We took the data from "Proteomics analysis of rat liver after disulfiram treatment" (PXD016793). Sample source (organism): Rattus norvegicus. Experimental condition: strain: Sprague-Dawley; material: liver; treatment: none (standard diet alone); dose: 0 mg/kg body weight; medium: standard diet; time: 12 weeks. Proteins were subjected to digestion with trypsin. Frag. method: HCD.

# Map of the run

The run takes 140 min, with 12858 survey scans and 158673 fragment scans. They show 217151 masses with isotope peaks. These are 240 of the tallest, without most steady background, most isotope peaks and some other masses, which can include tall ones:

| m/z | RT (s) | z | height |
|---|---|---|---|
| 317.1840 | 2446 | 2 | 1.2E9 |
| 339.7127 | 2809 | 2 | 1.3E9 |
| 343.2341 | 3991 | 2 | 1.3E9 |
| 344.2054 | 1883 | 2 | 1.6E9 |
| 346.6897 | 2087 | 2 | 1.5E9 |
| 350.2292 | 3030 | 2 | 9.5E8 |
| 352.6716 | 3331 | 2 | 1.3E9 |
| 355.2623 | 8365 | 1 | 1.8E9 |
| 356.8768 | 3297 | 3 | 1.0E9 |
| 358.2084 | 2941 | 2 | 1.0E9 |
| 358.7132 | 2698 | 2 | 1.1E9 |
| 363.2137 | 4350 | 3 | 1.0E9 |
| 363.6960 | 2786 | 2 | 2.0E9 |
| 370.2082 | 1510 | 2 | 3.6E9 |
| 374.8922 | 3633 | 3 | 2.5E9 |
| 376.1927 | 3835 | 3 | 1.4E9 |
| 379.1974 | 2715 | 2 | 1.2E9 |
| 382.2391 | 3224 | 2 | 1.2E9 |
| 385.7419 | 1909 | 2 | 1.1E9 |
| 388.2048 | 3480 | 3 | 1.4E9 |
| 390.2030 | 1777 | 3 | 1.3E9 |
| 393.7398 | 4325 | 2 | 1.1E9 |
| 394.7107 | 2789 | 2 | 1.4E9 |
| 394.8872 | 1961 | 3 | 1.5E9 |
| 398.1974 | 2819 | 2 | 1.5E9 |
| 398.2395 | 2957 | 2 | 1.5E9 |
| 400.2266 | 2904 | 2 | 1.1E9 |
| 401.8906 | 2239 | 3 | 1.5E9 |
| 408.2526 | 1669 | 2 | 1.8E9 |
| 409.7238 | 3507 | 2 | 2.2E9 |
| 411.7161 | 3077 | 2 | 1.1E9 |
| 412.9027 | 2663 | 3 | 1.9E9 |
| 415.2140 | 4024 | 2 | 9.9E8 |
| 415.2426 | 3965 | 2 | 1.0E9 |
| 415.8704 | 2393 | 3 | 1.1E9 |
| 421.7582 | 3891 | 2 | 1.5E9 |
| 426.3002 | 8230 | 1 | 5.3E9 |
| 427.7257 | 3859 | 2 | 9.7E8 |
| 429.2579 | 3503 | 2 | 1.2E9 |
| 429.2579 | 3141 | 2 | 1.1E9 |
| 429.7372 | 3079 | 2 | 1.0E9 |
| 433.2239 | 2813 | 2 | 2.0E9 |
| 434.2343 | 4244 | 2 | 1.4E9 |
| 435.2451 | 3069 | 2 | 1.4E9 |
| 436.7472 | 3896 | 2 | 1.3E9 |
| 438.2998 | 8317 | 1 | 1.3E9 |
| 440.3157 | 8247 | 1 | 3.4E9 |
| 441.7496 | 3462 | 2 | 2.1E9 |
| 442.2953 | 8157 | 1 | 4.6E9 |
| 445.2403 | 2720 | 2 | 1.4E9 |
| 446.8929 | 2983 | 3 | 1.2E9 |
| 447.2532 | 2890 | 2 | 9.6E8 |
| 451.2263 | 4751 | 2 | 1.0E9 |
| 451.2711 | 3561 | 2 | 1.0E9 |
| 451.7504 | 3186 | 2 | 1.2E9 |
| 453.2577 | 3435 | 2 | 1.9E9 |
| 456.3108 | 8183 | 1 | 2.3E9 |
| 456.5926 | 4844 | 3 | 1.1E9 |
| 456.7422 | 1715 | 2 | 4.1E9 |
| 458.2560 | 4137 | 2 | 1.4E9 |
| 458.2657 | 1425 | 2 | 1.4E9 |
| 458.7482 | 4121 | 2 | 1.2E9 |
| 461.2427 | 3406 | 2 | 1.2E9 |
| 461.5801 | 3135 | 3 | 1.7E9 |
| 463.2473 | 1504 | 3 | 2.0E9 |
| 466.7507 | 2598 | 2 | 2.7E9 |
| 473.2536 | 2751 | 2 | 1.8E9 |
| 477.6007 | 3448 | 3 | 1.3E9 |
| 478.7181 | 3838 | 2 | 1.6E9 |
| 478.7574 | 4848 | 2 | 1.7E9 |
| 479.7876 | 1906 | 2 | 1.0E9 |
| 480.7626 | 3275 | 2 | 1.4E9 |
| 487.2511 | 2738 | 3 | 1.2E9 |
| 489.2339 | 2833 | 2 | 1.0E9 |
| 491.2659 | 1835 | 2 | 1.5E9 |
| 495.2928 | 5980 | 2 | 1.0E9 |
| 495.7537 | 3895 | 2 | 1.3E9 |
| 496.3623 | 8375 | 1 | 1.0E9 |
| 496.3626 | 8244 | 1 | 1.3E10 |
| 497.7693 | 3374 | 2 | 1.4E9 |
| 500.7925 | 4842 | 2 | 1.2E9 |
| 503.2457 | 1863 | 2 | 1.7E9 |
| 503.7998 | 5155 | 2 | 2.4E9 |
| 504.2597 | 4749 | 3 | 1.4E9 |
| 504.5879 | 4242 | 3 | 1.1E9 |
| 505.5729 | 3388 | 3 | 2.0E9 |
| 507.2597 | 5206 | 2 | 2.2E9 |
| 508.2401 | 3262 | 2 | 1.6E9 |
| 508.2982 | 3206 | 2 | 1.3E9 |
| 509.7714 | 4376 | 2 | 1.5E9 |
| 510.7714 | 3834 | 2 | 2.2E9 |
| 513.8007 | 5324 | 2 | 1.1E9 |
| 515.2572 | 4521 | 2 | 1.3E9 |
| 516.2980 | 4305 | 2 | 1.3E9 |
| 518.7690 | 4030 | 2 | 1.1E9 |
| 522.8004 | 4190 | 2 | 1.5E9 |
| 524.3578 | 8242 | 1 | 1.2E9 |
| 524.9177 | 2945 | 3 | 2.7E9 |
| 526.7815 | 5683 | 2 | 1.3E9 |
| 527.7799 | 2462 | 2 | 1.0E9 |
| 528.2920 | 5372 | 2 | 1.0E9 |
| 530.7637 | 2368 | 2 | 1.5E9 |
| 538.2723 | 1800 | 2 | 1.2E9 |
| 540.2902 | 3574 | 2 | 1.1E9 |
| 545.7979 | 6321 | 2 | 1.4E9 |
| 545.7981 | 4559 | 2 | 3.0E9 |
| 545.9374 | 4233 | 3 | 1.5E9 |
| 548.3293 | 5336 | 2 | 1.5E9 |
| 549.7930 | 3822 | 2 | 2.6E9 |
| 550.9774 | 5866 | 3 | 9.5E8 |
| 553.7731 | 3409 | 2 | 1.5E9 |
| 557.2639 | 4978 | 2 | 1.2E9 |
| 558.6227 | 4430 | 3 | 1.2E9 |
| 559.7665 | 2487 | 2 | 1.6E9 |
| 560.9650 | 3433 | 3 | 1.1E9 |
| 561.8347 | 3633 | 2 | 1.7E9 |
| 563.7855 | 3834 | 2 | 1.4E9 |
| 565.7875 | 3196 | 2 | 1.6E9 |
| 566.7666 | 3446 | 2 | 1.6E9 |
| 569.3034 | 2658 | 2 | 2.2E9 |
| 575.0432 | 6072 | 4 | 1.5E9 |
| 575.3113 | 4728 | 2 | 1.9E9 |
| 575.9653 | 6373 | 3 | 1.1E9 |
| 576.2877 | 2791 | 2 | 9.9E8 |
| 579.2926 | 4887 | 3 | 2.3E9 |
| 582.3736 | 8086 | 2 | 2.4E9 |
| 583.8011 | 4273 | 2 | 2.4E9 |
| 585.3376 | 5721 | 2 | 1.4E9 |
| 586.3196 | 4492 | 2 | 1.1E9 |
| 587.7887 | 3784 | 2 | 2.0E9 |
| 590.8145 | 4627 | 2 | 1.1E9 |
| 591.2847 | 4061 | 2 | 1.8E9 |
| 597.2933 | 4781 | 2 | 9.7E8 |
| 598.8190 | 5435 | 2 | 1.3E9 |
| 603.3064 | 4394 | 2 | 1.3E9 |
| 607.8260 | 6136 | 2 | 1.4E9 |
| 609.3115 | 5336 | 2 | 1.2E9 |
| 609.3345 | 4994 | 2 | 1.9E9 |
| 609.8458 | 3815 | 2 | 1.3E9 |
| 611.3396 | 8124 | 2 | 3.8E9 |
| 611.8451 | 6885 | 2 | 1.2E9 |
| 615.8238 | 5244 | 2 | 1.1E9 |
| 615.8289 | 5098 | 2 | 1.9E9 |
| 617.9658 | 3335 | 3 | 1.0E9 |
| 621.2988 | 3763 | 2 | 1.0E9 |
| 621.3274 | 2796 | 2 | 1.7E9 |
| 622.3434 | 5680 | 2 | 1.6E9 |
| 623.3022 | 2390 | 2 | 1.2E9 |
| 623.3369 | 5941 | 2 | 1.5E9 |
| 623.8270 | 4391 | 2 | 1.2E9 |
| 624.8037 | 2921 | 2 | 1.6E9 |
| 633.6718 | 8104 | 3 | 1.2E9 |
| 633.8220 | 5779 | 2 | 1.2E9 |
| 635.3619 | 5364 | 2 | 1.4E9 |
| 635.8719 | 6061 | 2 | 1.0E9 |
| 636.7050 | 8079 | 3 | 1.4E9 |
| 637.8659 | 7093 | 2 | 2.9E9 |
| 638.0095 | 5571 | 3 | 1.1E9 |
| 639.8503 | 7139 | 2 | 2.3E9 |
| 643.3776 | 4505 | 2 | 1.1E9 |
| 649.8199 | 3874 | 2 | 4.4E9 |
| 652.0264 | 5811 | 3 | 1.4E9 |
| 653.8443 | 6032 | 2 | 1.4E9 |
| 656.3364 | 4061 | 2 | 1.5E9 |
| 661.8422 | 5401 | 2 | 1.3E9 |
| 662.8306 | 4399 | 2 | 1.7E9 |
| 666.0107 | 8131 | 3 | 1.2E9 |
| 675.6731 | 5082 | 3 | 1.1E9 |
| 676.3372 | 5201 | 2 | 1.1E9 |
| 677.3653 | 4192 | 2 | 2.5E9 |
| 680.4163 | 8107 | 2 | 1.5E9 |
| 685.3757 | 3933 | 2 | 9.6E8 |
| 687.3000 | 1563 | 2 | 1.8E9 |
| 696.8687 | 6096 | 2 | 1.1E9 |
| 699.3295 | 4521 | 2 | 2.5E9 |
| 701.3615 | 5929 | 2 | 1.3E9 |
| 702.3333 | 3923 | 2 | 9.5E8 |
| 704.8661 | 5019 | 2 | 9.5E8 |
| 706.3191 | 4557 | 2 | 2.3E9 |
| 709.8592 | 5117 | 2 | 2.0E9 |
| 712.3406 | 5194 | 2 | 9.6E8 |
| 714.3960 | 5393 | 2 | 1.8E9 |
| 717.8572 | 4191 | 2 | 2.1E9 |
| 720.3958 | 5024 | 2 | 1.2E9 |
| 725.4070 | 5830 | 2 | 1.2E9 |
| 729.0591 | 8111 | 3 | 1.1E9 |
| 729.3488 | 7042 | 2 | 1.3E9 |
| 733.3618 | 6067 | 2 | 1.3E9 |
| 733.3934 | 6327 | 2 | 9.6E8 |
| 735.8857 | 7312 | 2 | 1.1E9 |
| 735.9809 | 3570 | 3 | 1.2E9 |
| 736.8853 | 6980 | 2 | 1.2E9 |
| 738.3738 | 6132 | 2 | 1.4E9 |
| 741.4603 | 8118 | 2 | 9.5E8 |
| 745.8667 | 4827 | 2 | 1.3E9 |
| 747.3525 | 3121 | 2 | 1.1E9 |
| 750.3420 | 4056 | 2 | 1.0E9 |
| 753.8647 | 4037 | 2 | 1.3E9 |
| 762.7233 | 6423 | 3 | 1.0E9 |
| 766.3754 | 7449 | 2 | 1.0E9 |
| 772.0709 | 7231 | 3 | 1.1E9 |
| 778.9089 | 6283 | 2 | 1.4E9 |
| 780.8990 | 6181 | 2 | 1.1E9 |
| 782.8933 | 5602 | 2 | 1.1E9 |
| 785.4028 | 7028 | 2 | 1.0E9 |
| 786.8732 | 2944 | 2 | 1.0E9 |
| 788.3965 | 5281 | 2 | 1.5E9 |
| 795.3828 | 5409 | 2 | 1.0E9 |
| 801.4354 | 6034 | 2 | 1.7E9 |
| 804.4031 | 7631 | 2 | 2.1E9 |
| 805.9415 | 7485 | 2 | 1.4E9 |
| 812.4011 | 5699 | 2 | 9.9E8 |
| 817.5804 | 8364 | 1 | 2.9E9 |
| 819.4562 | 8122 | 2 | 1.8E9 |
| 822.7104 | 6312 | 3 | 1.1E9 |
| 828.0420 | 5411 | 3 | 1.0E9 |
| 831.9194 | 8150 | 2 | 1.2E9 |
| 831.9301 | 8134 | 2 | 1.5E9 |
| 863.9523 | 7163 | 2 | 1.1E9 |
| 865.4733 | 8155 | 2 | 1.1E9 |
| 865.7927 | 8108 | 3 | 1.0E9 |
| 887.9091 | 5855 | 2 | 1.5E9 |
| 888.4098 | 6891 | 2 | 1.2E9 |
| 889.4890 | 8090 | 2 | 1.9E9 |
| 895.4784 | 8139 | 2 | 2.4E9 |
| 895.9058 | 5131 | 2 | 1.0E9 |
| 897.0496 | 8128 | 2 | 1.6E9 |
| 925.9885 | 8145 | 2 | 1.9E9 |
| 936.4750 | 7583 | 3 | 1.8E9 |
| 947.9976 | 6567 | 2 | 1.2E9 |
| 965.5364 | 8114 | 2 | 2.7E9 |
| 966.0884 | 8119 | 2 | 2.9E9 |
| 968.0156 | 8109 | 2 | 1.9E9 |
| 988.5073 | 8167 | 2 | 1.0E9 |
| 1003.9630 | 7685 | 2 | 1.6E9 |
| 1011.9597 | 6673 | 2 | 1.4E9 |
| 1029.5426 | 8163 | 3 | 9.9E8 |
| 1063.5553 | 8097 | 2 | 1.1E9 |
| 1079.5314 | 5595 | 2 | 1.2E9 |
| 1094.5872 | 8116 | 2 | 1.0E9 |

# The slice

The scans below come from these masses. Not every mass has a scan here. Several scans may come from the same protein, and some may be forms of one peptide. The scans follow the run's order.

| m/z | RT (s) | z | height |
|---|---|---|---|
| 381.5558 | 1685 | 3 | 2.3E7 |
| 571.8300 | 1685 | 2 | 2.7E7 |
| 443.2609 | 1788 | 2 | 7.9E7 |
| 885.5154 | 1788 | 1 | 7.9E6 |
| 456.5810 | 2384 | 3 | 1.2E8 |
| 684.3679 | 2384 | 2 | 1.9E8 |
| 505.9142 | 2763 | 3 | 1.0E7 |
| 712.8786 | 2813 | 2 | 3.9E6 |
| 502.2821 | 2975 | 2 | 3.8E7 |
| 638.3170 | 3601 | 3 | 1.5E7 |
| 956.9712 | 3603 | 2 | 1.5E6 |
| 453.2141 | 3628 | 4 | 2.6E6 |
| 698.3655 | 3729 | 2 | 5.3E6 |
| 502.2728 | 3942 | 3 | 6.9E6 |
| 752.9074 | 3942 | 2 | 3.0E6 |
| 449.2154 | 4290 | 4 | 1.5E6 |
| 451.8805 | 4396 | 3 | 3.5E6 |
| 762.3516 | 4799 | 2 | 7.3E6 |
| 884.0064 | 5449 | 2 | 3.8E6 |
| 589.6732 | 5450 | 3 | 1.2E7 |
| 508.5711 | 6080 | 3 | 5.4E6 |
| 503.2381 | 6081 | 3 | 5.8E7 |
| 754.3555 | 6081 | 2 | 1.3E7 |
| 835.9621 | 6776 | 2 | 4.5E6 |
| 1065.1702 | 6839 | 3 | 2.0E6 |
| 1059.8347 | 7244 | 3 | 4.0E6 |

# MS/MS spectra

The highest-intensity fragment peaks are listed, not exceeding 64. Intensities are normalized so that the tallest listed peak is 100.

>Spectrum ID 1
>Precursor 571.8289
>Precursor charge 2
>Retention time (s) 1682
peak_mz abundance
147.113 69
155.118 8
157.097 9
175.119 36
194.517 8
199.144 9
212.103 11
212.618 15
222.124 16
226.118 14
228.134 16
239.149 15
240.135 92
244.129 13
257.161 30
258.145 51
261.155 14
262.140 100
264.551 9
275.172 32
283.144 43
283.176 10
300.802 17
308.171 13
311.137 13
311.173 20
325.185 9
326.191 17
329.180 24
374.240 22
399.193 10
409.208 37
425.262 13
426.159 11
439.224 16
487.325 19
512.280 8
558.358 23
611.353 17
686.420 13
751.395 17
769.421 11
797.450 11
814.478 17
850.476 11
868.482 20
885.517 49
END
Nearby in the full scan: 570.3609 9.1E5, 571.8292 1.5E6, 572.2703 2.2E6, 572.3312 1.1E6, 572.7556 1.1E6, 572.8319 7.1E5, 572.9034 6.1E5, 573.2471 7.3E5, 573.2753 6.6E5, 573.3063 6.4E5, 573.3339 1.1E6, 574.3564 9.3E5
Assignments:
| m/z | ion |
|---|---|
| 147.113 | y1 +K |
| 275.172 | y2 +Q |
| 374.240 | y3 +V |
| 487.325 | y4 +L |
| 558.358 | y5 +A |
| 686.420 | y6 +Q |
| 814.478 | y7 +Q |
| 885.517 | y8 +A |
| 258.145 | b2 +EK |
| 329.180 | b3 +A |
| 769.421 | b7 |
| 868.482 | b8 +V |
| 257.161 | y2-H2O |
| 797.450 | y7-NH3 |
| 240.135 | b2-H2O |
| 311.173 | b3-H2O |
| 850.476 | b8-H2O |
| 228.134 | internal VQ |
Match: EKAQQALVQK
Match probability: 0.99

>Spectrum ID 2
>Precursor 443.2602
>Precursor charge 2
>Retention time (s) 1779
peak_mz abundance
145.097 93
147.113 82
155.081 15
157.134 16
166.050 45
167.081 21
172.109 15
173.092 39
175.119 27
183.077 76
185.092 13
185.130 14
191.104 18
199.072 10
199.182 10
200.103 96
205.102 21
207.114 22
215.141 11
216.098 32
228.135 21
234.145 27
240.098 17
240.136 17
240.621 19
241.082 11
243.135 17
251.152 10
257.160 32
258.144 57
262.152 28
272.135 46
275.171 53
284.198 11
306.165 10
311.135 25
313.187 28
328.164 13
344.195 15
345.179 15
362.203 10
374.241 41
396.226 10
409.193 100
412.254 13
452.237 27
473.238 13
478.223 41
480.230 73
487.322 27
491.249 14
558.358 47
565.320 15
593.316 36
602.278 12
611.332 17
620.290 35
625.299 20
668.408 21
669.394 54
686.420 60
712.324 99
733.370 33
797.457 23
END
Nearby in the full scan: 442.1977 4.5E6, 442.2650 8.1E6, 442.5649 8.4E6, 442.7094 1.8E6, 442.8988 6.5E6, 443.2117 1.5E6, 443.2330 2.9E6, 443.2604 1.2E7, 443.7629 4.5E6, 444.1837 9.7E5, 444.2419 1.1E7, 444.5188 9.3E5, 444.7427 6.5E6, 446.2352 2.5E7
Relative to scan 1, the neutral mass is about 257.14 Da lighter. Shared peaks include scan 1's y1, y2, y3, y4, y5 and y6.
Assignments:
| m/z | ion |
|---|---|
| 147.113 | y1 +K |
| 275.171 | y2 +Q |
| 374.241 | y3 +V |
| 487.322 | y4 +L |
| 558.358 | y5 +A |
| 686.420 | y6 +Q |
| 200.103 | b2 +AQ |
| 328.164 | b3 +Q |
| 257.160 | y2-H2O |
| 258.144 | y2-NH3 |
| 669.394 | y6-NH3 |
| 797.457 | y7-NH3 |
| 183.077 | b2-NH3 |
| 311.135 | b3-NH3 |
| 172.109 | a2 |
| 284.198 | internal ALV |
| 313.187 | internal QAL |
| 412.254 | internal QALV |
Match: AQQALVQK
Match probability: 0.99
Likely also present: RDHALLEEQSK [z=3] - y2 234.145, b2 272.135, y3 362.203, b3 409.193, b4 480.230, y4 491.249, b5 593.316, y5 620.290, y6 733.370

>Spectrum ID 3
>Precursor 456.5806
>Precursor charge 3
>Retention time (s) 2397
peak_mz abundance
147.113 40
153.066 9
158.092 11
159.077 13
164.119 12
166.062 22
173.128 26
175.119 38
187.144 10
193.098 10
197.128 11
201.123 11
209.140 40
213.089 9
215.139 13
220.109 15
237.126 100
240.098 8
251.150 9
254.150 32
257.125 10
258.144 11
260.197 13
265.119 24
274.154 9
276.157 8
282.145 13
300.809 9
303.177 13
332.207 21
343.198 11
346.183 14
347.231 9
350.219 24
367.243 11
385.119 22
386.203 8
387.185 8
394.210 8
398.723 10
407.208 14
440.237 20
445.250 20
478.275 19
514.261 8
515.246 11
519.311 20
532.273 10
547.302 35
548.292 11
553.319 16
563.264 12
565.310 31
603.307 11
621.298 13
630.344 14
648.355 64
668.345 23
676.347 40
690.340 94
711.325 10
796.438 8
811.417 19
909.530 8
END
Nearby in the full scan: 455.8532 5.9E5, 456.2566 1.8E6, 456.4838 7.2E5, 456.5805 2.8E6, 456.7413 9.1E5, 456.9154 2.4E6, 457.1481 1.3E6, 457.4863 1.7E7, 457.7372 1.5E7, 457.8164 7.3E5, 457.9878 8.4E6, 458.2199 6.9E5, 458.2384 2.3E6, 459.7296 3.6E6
Assignments:
| m/z | ion |
|---|---|
| 147.113 | y1 +K |
| 276.157 | y2 +E |
| 532.273 | y4 +QQ |
| 603.307 | y5 +A |
| 690.340 | y6 +S |
| 350.219 | b3 +HVI |
| 478.275 | b4 +Q |
| 565.310 | b5 +S |
| 258.144 | y2-H2O |
| 386.203 | y3-H2O |
| 387.185 | y3-NH3 |
| 514.261 | y4-H2O |
| 515.246 | y4-NH3 |
| 332.207 | b3-H2O |
| 547.302 | b5-H2O |
| 274.154 | b5-H2O++ |
| 209.140 | a2 |
Match: HVIQSISAQQEK
Match probability: 0.99

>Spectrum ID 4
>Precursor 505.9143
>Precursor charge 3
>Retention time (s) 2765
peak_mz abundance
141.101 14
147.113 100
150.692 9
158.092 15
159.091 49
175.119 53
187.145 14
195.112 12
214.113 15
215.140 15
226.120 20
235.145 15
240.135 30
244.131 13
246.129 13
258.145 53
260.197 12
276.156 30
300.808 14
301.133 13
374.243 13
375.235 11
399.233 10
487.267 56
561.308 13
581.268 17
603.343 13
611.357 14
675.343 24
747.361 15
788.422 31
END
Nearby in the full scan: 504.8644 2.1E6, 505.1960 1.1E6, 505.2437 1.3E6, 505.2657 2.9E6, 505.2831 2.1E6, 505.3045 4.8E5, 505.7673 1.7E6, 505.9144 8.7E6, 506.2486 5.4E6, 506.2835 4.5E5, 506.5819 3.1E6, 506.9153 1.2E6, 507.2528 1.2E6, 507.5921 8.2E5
Assignments:
| m/z | ion |
|---|---|
| 147.113 | y1 +K |
| 276.156 | y2 +E |
| 561.308 | y4 +WV |
| 675.343 | y5 +N |
| 788.422 | y6 +I |
| 258.145 | b2 +KE |
| 581.268 | b5 +GEH |
| 240.135 | b2-H2O |
| 159.091 | Imm-W |
Match: KEGEHM(+15.99)INWVEK
Match probability: 0.99

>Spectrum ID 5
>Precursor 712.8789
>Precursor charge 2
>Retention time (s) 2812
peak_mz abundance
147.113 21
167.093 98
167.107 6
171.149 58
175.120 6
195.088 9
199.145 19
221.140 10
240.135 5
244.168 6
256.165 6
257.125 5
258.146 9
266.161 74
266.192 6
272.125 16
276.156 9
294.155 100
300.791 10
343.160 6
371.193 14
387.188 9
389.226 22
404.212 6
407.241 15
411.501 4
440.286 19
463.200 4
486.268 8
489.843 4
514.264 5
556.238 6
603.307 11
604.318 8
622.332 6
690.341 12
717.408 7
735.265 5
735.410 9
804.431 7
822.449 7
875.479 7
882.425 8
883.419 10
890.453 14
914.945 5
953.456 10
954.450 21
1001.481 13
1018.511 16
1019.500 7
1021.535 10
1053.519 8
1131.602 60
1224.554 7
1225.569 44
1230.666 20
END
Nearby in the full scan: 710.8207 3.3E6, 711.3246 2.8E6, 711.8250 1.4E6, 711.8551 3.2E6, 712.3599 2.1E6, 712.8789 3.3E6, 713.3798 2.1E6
Compared with scan 3, the neutral mass is about 57.02 Da heavier. The peaks in common include that scan's y1, y2, y5 and y6. Shifted by that mass: scan 3's b3 to 407.241, b5 to 622.332.
Assignments:
| m/z | ion |
|---|---|
| 147.113 | y1 +K |
| 276.156 | y2 +E |
| 404.212 | y3 +Q |
| 603.307 | y5 +AQ |
| 690.341 | y6 +S |
| 890.453 | y8 +SI |
| 1018.511 | y9 +Q |
| 1131.602 | y10 +I |
| 1230.666 | y11 +V |
| 294.155 | b2 +H(+57.02)V |
| 407.241 | b3 +I |
| 622.332 | b5 +QS |
| 735.410 | b6 +I |
| 822.449 | b7 +S |
| 1021.535 | b9 +AQ |
| 258.146 | y2-H2O |
| 387.188 | y3-NH3 |
| 514.264 | y4-H2O |
| 1001.481 | y9-NH3 |
| 389.226 | b3-H2O |
| 604.318 | b5-H2O |
| 717.408 | b6-H2O |
| 804.431 | b7-H2O |
| 875.479 | b8-H2O |
| 167.093 | a1 |
| 266.161 | a2 |
| 257.125 | internal QQ |
Match: H(+57.02)VIQSISAQQEK
Match probability: 0.75
Competing matches: (+57.02)-HVIQSISAQQEK (0.15)
Same sequence; the site is what is uncertain.

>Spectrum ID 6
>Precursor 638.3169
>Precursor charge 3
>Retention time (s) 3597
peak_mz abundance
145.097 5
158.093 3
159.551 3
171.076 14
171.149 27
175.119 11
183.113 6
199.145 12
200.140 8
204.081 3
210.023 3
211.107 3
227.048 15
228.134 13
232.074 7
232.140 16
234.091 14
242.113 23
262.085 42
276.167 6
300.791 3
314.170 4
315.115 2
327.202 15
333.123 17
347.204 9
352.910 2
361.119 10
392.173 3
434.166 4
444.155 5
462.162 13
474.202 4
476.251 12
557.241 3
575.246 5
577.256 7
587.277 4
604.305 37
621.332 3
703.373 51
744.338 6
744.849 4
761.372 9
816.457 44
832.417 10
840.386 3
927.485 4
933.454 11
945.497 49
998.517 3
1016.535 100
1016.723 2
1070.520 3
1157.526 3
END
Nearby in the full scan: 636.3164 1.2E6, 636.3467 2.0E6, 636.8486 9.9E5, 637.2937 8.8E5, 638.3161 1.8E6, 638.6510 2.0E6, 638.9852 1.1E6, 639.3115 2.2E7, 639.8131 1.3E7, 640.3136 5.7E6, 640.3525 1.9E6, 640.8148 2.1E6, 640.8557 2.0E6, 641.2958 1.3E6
Assignments:
| m/z | ion |
|---|---|
| 175.119 | y1 +R |
| 232.140 | y2 +G |
| 577.256 | y5 +TED |
| 761.372 | y7 +AL |
| 832.417 | y8 +A |
| 933.454 | y9 +T |
| 1070.520 | y10 +H |
| 744.338 | y15++ |
| 199.145 | b2 +VV |
| 327.202 | b3 +Q |
| 158.093 | y1-NH3 |
| 171.149 | a2 |
Match: VVQVSAGDSHTAALTEDGR
Match probability: 0.99
Likely also present: TC(+57.02)AELVQEATR [z=2] - b2 262.085, y2 276.167, b3 333.123, y3 347.204, b4 462.162, b5 575.246, y5 604.305, y6 703.373, y7 816.457, y8 945.497, y9 1016.535

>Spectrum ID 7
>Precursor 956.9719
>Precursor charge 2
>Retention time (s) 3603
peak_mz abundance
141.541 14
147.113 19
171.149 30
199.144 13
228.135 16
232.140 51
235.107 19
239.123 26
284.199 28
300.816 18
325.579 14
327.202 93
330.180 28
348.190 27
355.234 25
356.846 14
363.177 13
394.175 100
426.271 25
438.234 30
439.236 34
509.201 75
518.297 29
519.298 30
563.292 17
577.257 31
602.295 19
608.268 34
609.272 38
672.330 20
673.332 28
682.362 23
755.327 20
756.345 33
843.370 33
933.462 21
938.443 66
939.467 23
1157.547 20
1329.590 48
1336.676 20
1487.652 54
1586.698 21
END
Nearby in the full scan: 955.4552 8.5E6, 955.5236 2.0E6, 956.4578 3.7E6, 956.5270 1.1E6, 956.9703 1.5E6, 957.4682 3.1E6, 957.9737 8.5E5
Same neutral mass as scan 6, in a different charge state and at about the same time. The peaks in common include scan 6's b2, b3, y2, y5 and y9.
Assignments:
| m/z | ion |
|---|---|
| 232.140 | y2 +GR |
| 577.257 | y5 +TED |
| 933.462 | y9 |
| 1157.547 | y11 +SH |
| 1329.590 | y13 +GD |
| 199.144 | b2 +VV |
| 327.202 | b3 +Q |
| 426.271 | b4 +V |
| 1336.676 | b14 |
| 672.330 | y6-H2O |
| 171.149 | a2 |
Match: VVQVSAGDSHTAALTEDGR
Match probability: 0.90

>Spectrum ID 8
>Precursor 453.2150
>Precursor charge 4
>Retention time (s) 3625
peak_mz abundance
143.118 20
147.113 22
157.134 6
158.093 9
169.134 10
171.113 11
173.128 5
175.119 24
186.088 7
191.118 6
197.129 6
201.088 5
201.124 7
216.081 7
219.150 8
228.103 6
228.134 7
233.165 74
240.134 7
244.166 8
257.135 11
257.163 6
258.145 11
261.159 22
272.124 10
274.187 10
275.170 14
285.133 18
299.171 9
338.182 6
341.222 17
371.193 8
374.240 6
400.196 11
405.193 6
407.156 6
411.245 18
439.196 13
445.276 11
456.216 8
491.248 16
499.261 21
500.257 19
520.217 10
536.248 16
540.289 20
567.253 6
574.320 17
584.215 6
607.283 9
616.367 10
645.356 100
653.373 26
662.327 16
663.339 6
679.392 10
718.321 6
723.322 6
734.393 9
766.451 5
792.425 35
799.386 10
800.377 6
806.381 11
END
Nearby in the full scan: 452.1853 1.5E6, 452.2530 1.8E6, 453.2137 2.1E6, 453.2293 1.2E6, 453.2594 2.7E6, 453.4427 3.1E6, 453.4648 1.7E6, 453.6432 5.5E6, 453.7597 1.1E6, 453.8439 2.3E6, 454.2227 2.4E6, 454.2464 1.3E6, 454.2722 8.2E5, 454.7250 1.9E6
Assignments:
| m/z | ion |
|---|---|
| 175.119 | y1 +R |
| 584.215 | y4 +DM(+15.99)M(+15.99) |
| 499.261 | b4 |
| 662.327 | b5 +Y |
| 799.386 | b6 +H |
| 400.196 | b6++ |
| 500.257 | b8++ +IS |
| 158.093 | y1-NH3 |
| 405.193 | y3-CH4SO |
| 520.217 | y4-CH4SO |
| 491.248 | b8-H2O++ |
Match: NRLDYHISVQDM(+15.99)M(+15.99)R
Match probability: 0.90

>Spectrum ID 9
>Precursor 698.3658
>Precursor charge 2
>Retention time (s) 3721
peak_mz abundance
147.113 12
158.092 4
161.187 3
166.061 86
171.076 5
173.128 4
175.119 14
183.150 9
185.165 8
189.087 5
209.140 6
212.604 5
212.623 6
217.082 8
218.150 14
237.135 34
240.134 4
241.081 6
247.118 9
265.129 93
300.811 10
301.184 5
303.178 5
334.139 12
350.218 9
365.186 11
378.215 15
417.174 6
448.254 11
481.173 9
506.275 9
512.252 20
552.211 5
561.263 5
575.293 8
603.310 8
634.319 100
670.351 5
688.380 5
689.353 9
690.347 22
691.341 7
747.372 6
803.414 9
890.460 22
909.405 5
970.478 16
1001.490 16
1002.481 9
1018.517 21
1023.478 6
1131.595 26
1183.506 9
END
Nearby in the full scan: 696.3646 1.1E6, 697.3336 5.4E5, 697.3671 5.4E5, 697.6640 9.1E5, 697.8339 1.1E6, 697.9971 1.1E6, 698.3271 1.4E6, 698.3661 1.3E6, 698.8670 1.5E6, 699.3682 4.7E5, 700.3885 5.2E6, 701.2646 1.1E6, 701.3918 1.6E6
Relative to scan 3, the neutral mass is about 28.00 Da heavier. Shared peaks include scan 3's y1, y5 and y6. Moved by the same mass: scan 3's b3 to 378.215, b4 to 506.275.
Assignments:
| m/z | ion |
|---|---|
| 147.113 | y1 +K |
| 603.310 | y5 |
| 690.347 | y6 +S |
| 890.460 | y8 +SI |
| 1018.517 | y9 +Q |
| 1131.595 | y10 +I |
| 166.061 | b1 +(+27.99)-H |
| 265.129 | b2 +V |
| 378.215 | b3 +I |
| 506.275 | b4 +Q |
| 1001.490 | y9-NH3 |
| 247.118 | b2-H2O |
| 575.293 | b5-H2O |
| 688.380 | b6-H2O |
| 237.135 | a2 |
| 350.218 | a3 |
| 689.353 | p-H2O++ |
Match: (+27.99)-HVIQSISAQQEK
Match probability: 0.90

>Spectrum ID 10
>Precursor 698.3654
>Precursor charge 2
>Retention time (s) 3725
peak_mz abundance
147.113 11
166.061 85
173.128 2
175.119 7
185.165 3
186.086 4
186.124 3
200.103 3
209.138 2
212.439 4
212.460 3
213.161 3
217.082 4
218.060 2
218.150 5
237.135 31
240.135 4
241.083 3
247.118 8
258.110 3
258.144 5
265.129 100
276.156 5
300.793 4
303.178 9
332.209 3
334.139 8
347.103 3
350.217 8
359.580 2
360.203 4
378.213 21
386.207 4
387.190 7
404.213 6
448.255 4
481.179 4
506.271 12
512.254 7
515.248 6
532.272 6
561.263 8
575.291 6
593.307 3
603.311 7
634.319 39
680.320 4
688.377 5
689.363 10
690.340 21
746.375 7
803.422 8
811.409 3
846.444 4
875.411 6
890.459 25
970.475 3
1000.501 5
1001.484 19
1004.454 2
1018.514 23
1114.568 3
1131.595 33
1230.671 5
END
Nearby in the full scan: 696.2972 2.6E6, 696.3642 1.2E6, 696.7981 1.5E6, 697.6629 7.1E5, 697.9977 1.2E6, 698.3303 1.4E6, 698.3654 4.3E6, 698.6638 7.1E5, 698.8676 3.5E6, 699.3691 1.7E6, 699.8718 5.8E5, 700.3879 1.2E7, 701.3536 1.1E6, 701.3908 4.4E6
Same precursor as scan 9 and at about the same time. Shared peaks include scan 9's b3, b4, y1, y5, y6, y8, y9 and y10.
Assignments:
| m/z | ion |
|---|---|
| 147.113 | y1 +K |
| 276.156 | y2 +E |
| 404.213 | y3 +Q |
| 532.272 | y4 +Q |
| 603.311 | y5 +A |
| 690.340 | y6 +S |
| 803.422 | y7 +I |
| 890.459 | y8 +S |
| 1018.514 | y9 +Q |
| 1131.595 | y10 +I |
| 1230.671 | y11 +V |
| 166.061 | b1 +(+27.99)-H |
| 265.129 | b2 +V |
| 378.213 | b3 +I |
| 506.271 | b4 +Q |
| 593.307 | b5 +S |
| 258.144 | y2-H2O |
| 386.207 | y3-H2O |
| 387.190 | y3-NH3 |
| 515.248 | y4-NH3 |
| 1000.501 | y9-H2O |
| 1001.484 | y9-NH3 |
| 1114.568 | y10-NH3 |
| 247.118 | b2-H2O |
| 360.203 | b3-H2O |
| 575.291 | b5-H2O |
| 688.377 | b6-H2O |
| 846.444 | b8-H2O |
| 237.135 | a2 |
| 350.217 | a3 |
| 689.363 | p-H2O++ |
| 185.165 | internal VI-CO |
| 200.103 | internal AQ |
| 213.161 | internal VI |
| 258.110 | internal QE |
Match: (+27.99)-HVIQSISAQQEK
Match probability: 0.90

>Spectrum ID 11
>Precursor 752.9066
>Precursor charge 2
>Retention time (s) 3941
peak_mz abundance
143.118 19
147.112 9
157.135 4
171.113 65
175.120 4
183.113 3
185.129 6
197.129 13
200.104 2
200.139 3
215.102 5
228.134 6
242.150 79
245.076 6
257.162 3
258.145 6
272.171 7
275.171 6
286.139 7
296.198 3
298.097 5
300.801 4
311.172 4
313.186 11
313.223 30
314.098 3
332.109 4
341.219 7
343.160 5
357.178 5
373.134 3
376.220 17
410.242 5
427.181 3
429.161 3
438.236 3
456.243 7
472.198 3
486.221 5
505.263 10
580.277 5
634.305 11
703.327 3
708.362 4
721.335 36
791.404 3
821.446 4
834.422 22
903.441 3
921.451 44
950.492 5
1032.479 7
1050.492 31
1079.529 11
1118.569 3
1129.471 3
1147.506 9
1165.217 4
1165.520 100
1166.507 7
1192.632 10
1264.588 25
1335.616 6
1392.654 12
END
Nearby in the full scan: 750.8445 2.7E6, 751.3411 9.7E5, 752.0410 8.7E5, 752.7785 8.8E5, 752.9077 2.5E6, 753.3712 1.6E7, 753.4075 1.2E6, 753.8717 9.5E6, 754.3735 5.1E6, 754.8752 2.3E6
Assignments:
| m/z | ion |
|---|---|
| 147.112 | y1 +K |
| 580.277 | y5 |
| 708.362 | y6 +K |
| 821.446 | y7 +I |
| 950.492 | y8 +E |
| 1079.529 | y9 +E |
| 1192.632 | y10 +L |
| 185.129 | b2 +IA |
| 313.186 | b3 +Q |
| 157.135 | a2 |
Match: IAQLEEIKQSSMK
Match probability: 0.90
Likely also present: LGAVDESLSEETQK [z=2] - b2 171.113, b3 242.150, y2 275.171, b4 341.219, y3 376.220, b5 456.243, y4 505.263, y5 634.305, y6 721.335, y7 834.422, y8 921.451, y9 1050.492, y10 1165.520, y11 1264.588, y12 1335.616

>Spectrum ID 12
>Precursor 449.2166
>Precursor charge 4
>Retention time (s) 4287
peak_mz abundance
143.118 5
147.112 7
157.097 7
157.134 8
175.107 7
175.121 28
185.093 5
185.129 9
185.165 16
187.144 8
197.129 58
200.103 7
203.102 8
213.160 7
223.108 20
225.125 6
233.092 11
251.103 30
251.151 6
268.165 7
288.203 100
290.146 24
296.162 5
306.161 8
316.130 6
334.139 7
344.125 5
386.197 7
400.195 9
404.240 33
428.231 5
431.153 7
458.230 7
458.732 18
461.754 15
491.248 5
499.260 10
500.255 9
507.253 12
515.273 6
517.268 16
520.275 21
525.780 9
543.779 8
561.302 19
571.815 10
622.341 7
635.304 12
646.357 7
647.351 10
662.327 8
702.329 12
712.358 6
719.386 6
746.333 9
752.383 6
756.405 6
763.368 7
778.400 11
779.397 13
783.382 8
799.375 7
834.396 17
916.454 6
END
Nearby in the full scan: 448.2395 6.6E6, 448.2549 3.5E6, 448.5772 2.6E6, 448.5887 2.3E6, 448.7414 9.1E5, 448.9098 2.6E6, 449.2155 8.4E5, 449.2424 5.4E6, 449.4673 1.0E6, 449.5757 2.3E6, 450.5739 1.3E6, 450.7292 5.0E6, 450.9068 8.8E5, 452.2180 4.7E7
Compared with scan 8, this peptide measures about 15.99 Da lighter. Shared peaks include scan 8's b4, b5, b6, b6++, b8++ and y1.
Assignments:
| m/z | ion |
|---|---|
| 175.121 | y1 +R |
| 306.161 | y2 +M |
| 499.260 | b4 |
| 662.327 | b5 +Y |
| 799.375 | b6 +H |
| 400.195 | b6++ |
| 500.255 | b8++ +IS |
| 491.248 | b8-H2O++ |
Match: NRLDYHISVQDM(+15.99)MR
Match probability: 0.80
Competing matches: NRLDYHISVQDMM(+15.99)R (0.10)
Same sequence; the site is what is uncertain.

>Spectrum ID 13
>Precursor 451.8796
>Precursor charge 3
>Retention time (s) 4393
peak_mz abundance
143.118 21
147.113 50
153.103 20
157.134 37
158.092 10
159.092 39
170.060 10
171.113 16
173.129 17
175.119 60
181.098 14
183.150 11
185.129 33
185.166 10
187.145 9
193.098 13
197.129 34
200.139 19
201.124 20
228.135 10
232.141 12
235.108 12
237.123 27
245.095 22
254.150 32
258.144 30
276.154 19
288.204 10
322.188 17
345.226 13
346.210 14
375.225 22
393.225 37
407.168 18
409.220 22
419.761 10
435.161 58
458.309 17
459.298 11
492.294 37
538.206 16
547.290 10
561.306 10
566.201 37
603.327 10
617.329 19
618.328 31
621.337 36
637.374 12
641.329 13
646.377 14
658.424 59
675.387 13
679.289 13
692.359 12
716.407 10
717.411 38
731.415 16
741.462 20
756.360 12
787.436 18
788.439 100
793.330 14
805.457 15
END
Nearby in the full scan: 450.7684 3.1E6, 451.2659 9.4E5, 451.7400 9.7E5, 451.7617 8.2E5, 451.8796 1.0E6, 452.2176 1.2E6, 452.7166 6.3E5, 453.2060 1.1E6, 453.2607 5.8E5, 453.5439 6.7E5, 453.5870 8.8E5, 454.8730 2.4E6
Against scan 4, this peptide measures about 162.10 Da lighter. Shared peaks include scan 4's y1, y2, y4 and y6.
Assignments:
| m/z | ion |
|---|---|
| 147.113 | y1 +K |
| 276.154 | y2 +E |
| 375.225 | y3 +V |
| 561.306 | y4 +W |
| 788.439 | y6 +IN |
| 435.161 | b4 |
| 566.201 | b5 +M |
| 679.289 | b6 +I |
| 793.330 | b7 +N |
| 258.144 | y2-H2O |
| 407.168 | a4 |
| 538.206 | a5 |
| 159.092 | Imm-W |
Match: (-18.01)-EGEHMINWVEK
Match probability: 0.70

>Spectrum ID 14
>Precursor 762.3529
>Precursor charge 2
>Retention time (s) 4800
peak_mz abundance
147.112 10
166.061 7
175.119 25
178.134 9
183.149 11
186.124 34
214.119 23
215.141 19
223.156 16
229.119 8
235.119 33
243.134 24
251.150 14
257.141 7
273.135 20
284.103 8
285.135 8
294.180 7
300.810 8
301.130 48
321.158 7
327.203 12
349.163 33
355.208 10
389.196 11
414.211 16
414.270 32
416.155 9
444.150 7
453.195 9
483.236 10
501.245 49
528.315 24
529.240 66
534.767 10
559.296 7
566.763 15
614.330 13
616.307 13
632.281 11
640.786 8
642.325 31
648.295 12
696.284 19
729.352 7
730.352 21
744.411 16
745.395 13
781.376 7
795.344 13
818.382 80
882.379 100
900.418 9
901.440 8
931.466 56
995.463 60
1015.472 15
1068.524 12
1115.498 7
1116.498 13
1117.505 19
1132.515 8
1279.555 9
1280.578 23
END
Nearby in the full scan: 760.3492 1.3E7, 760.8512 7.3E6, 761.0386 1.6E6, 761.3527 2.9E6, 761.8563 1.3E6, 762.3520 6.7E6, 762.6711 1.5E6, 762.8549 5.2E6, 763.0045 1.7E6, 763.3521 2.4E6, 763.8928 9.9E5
Assignments:
| m/z | ion |
|---|---|
| 175.119 | y1 +R |
| 453.195 | y3 +M(+15.99)M |
| 696.284 | y5 +QD |
| 795.344 | y6 +V |
| 882.379 | y7 +S |
| 995.463 | y8 +I |
| 1132.515 | y9 +H |
| 566.763 | y9++ |
| 648.295 | y10++ +Y |
| 229.119 | b2 +LD |
| 529.240 | b4 +YH |
| 642.325 | b5 +I |
| 729.352 | b6 +S |
| 389.196 | y3-CH4SO |
| 632.281 | y5-CH4SO |
| 818.382 | y7-CH4SO |
| 931.466 | y8-CH4SO |
| 1068.524 | y9-CH4SO |
| 1115.498 | y9-NH3 |
| 534.767 | y9-CH4SO++ |
| 501.245 | a4 |
| 614.330 | a5 |
| 730.352 | p-CH4SO++ |
| 414.211 | internal YHI |
| 416.155 | internal DYH |
Match: LDYHISVQDM(+15.99)MR
Match probability: 0.55
Competing matches: LDYHISVQDMM(+15.99)R (0.40)
Same sequence; the site is what is uncertain.

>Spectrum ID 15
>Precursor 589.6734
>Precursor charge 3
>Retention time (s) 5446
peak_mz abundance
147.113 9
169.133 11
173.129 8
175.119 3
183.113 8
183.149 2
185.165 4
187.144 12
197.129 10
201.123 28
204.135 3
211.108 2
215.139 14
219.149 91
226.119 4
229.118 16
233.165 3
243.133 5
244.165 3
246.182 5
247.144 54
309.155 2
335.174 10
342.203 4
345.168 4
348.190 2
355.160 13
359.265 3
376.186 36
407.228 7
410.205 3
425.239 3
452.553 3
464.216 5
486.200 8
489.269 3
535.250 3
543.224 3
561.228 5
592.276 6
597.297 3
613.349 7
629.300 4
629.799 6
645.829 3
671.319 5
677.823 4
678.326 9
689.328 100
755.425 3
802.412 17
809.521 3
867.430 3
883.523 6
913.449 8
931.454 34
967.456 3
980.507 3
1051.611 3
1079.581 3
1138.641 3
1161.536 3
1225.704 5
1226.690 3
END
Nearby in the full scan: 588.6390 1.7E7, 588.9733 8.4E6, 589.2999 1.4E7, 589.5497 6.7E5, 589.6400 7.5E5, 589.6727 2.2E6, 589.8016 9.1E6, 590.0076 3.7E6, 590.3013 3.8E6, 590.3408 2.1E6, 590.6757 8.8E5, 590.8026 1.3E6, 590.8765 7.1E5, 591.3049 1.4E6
Assignments:
| m/z | ion |
|---|---|
| 147.113 | y1 +K |
| 246.182 | y2 +V |
| 359.265 | y3 +L |
| 809.521 | y7 |
| 1051.611 | y10 +GGQ |
| 1138.641 | y11 +S |
| 1225.704 | y12 +S |
| 613.349 | y12++ |
| 229.118 | b2 +EV |
| 342.203 | b3 +L |
| 211.108 | b2-H2O |
| 425.239 | b4-H2O |
| 201.123 | a2 |
Match: EVLTVSSGGQHTVLLVK
Match probability: 0.90

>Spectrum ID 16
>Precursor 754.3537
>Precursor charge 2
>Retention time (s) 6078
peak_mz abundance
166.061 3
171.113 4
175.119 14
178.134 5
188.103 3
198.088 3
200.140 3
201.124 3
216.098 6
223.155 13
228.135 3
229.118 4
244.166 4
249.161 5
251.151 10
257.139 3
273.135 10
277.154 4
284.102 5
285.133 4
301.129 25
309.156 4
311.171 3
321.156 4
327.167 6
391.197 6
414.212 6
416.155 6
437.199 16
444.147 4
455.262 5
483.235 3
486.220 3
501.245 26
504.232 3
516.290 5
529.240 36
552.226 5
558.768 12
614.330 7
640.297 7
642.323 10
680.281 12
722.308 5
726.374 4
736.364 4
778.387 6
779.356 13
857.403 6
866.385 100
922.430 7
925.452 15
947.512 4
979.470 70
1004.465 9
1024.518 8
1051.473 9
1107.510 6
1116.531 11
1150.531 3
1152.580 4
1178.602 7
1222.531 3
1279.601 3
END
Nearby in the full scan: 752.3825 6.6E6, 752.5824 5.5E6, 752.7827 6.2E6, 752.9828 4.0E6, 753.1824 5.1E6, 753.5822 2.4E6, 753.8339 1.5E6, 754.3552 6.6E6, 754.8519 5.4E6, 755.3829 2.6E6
Assignments:
| m/z | ion |
|---|---|
| 175.119 | y1 +R |
| 437.199 | y3 +MM |
| 552.226 | y4 +D |
| 680.281 | y5 +Q |
| 779.356 | y6 +V |
| 866.385 | y7 +S |
| 979.470 | y8 +I |
| 1116.531 | y9 +H |
| 558.768 | y9++ |
| 1279.601 | y10 +Y |
| 640.297 | y10++ |
| 229.118 | b2 +LD |
| 529.240 | b4 +YH |
| 642.323 | b5 +I |
| 201.124 | a2 |
| 501.245 | a4 |
| 614.330 | a5 |
| 200.140 | internal VQ-CO |
| 223.155 | internal HI-CO |
| 228.135 | internal VQ |
| 251.151 | internal HI |
| 273.135 | internal YH-CO |
| 301.129 | internal YH |
| 414.212 | internal YHI |
| 416.155 | internal DYH |
Match: LDYHISVQDMMR
Match probability: 0.99

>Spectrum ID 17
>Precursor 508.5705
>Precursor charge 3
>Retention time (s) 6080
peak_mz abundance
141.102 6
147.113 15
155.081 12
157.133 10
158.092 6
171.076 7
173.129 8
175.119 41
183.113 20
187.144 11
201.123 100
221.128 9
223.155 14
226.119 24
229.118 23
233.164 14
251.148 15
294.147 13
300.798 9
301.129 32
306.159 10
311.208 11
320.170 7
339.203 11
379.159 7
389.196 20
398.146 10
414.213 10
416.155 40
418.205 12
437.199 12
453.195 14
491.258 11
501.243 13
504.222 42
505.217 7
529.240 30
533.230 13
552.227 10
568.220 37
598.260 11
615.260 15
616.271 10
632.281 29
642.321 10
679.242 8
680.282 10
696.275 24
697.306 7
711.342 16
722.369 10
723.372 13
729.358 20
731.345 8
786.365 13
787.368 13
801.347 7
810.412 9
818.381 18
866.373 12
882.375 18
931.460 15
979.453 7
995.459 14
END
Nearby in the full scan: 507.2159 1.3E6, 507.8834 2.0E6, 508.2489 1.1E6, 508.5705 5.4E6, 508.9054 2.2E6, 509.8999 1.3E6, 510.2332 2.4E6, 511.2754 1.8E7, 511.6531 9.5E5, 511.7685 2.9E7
Relative to scan 16, the neutral mass is about 16.00 Da heavier. The peaks in common include that scan's b2, b4, b5 and y1. Moved by the same mass: that scan's y3 to 453.195, y4 to 568.220, y5 to 696.275, y7 to 882.375, y8 to 995.459.
Assignments:
| m/z | ion |
|---|---|
| 175.119 | y1 +R |
| 306.159 | y2 +M |
| 453.195 | y3 +M(+15.99) |
| 568.220 | y4 +D |
| 696.275 | y5 +Q |
| 882.375 | y7 +SV |
| 995.459 | y8 +I |
| 229.118 | b2 +LD |
| 529.240 | b4 +YH |
| 642.321 | b5 +I |
| 729.358 | b6 +S |
| 158.092 | y1-NH3 |
| 389.196 | y3-CH4SO |
| 504.222 | y4-CH4SO |
| 632.281 | y5-CH4SO |
| 679.242 | y5-NH3 |
| 731.345 | y6-CH4SO |
| 818.381 | y7-CH4SO |
| 931.460 | y8-CH4SO |
| 697.306 | y11-NH3++ |
| 711.342 | b6-H2O |
| 810.412 | b7-H2O |
| 201.123 | a2 |
| 501.243 | a4 |
| 414.213 | internal YHI |
| 416.155 | internal DYH |
Match: LDYHISVQDM(+15.99)MR
Match probability: 0.85
Competing matches: LDYHISVQDMM(+15.99)R (0.10)
Same sequence; the site is what is uncertain.

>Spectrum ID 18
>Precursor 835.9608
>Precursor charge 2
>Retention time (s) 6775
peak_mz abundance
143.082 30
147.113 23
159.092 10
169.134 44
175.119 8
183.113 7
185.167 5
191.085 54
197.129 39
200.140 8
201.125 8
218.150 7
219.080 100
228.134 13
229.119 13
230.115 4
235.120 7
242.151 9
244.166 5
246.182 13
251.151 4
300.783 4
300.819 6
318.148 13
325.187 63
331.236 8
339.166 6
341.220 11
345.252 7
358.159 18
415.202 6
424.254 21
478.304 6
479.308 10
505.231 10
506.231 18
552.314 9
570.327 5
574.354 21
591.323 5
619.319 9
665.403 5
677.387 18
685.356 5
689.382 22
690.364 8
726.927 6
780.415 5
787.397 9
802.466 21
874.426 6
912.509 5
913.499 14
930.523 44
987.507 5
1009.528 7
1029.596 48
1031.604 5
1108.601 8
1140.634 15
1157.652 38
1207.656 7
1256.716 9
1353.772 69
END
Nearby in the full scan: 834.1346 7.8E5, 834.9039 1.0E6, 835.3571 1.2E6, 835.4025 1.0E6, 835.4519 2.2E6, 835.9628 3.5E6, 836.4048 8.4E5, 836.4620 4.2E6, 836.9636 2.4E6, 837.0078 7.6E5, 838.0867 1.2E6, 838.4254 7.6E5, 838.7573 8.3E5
Assignments:
| m/z | ion |
|---|---|
| 147.113 | y1 +K |
| 246.182 | y2 +V |
| 345.252 | y3 +V |
| 574.354 | y5 +TQ |
| 689.382 | y6 +D |
| 802.466 | y7 +L |
| 930.523 | y8 +Q |
| 1029.596 | y9 +V |
| 1157.652 | y10 +Q |
| 1256.716 | y11 +V |
| 1353.772 | y12 +P |
| 677.387 | y12++ |
| 726.927 | y13++ +V |
| 219.080 | b2 +SM |
| 318.148 | b3 +V |
| 415.202 | b4 +P |
| 912.509 | y8-H2O |
| 913.499 | y8-NH3 |
| 1140.634 | y10-NH3 |
| 570.327 | y10-H2O++ |
| 191.085 | a2 |
| 169.134 | internal VP-CO |
| 197.129 | internal VP |
| 200.140 | internal VQ-CO |
| 201.125 | internal LD-CO |
| 228.134 | internal VQ |
| 229.119 | internal LD |
| 230.115 | internal TQ |
| 242.151 | internal QL |
| 325.187 | internal PVQ |
| 341.220 | internal VQL |
| 424.254 | internal VPVQ |
| 552.314 | internal PVQVQ |
Match: SMVPVQVQLDTQVVK
Match probability: 0.99

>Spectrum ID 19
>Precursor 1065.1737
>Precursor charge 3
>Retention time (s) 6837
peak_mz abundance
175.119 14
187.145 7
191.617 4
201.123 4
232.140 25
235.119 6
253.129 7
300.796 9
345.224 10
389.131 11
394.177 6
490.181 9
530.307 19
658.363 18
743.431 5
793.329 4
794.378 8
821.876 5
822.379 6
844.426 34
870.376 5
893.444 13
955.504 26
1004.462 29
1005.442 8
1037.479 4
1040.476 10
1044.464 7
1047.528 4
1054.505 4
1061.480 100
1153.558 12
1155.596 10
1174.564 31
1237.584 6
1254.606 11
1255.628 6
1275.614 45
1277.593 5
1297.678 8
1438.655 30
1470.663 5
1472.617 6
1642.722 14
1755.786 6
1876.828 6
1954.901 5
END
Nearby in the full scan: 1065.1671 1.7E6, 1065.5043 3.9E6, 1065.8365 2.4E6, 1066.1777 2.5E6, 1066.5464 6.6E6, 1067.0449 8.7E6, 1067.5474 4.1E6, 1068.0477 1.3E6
Assignments:
| m/z | ion |
|---|---|
| 175.119 | y1 +R |
| 232.140 | y2 +G |
| 345.224 | y3 +L |
| 530.307 | y5 +GQ |
| 658.363 | y6 +Q |
| 844.426 | y8 +GE |
| 1004.462 | y9 +C(+57.02) |
| 1061.480 | y10 +G |
| 1174.564 | y11 +L |
| 1275.614 | y12 +T |
| 1438.655 | y13 +Y |
| 794.378 | b8 |
| 893.444 | b9 +V |
| 1040.476 | b10 +M(+15.99) |
| 1153.558 | b11 +L |
| 1254.606 | b12 +T |
| 1470.663 | b14 +TD |
| 1642.722 | b16 +GD |
| 821.876 | b16++ |
| 1044.464 | y10-NH3 |
| 1237.584 | b12-NH3 |
| 389.131 | internal TDGD |
| 822.379 | b16++ iso1 |
Match: VASGNDHLVM(+15.99)LTTDGDLYTLGC(+57.02)GEQGQLGR
Match probability: 0.99

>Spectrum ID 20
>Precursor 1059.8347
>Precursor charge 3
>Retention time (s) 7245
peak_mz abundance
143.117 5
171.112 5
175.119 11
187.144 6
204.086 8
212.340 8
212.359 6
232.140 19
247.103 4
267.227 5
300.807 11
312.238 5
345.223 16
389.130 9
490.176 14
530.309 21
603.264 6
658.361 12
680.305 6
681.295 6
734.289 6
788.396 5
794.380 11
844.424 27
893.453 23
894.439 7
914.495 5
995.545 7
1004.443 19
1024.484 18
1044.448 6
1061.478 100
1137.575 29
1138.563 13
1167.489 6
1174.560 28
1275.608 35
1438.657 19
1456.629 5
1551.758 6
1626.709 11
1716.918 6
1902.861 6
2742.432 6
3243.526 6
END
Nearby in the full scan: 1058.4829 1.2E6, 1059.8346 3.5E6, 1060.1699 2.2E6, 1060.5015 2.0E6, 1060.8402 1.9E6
Compared with scan 19, this peptide measures about 16.02 Da lighter. The peaks in common include that scan's y5, y6, y8, y9, y10, y11, y12 and y13.
Assignments:
| m/z | ion |
|---|---|
| 175.119 | y1 +R |
| 232.140 | y2 +G |
| 345.223 | y3 +L |
| 530.309 | y5 +GQ |
| 658.361 | y6 +Q |
| 844.424 | y8 +GE |
| 1004.443 | y9 +C(+57.02) |
| 1061.478 | y10 +G |
| 1174.560 | y11 +L |
| 1275.608 | y12 +T |
| 1438.657 | y13 +Y |
| 1551.758 | y14 +L |
| 171.112 | b2 +VA |
| 681.295 | b7 |
| 794.380 | b8 +L |
| 893.453 | b9 +V |
| 1024.484 | b10 +M |
| 1137.575 | b11 +L |
| 1044.448 | y10-NH3 |
| 143.117 | a2 |
| 389.130 | internal TDGD |
Match: VASGNDHLVMLTTDGDLYTLGC(+57.02)GEQGQLGR
Match probability: 0.99

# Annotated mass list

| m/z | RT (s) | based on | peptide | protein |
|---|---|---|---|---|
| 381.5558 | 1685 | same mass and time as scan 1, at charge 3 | EKAQQALVQK | Atp5pb |
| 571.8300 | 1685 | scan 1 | EKAQQALVQK | Atp5pb |
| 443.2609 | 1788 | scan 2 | AQQALVQK | Atp5pb |
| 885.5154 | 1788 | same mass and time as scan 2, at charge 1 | AQQALVQK | Atp5pb |
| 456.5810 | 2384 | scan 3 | HVIQSISAQQEK | Atp5pb |
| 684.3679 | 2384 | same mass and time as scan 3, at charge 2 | HVIQSISAQQEK | Atp5pb |
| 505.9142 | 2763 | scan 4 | KEGEHM(+15.99)INWVEK | Atp5pb |
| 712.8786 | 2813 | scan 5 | H(+57.02)VIQSISAQQEK (site uncertain) | Atp5pb |
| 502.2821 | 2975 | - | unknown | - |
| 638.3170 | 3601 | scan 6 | VVQVSAGDSHTAALTEDGR | Rcc1 |
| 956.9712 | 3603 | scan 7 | VVQVSAGDSHTAALTEDGR | Rcc1 |
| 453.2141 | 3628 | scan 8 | NRLDYHISVQDM(+15.99)M(+15.99)R | Atp5pb |
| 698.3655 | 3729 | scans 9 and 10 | (+27.99)-HVIQSISAQQEK | Atp5pb |
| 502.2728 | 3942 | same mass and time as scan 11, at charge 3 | IAQLEEIKQSSMK | Atp5pb |
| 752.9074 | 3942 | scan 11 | IAQLEEIKQSSMK | Atp5pb |
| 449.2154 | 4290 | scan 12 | NRLDYHISVQDM(+15.99)MR (site uncertain) | Atp5pb |
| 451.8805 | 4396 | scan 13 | (-18.01)-EGEHMINWVEK (uncertain) | Atp5pb, if the peptide is right |
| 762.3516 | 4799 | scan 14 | LDYHISVQDM(+15.99)MR (site uncertain) | Atp5pb |
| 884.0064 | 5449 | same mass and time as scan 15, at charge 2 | EVLTVSSGGQHTVLLVK | Rcc1 |
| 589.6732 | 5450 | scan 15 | EVLTVSSGGQHTVLLVK | Rcc1 |
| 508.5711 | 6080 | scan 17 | LDYHISVQDM(+15.99)MR (site uncertain) | Atp5pb |
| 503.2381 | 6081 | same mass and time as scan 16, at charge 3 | LDYHISVQDMMR | Atp5pb |
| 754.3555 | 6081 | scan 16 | LDYHISVQDMMR | Atp5pb |
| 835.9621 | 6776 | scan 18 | SMVPVQVQLDTQVVK | Rcc1 |
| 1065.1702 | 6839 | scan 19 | VASGNDHLVM(+15.99)LTTDGDLYTLGC(+57.02)GEQGQLGR | Rcc1 |
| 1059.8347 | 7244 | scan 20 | VASGNDHLVMLTTDGDLYTLGC(+57.02)GEQGQLGR | Rcc1 |

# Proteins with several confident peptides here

- Scans 1, 2, 3, 4, 5, 8, 9, 10, 11, 12, 14, 16 and 17: 7 peptides of ATP synthase peripheral stalk subunit b, mitochondrial (Atp5pb, P19511). These scans cover residues 132-144, 153-162, 195-208 and 210-233 of its 256 residues. Scan 13 may belong here too.
- Scans 6, 7, 15, 18, 19 and 20: 4 peptides of Regulator of chromosome condensation 1 (Rcc1, A0A8I6AEW5). These scans cover residues 202-220, 243-287 and 481-497 of its 502 residues.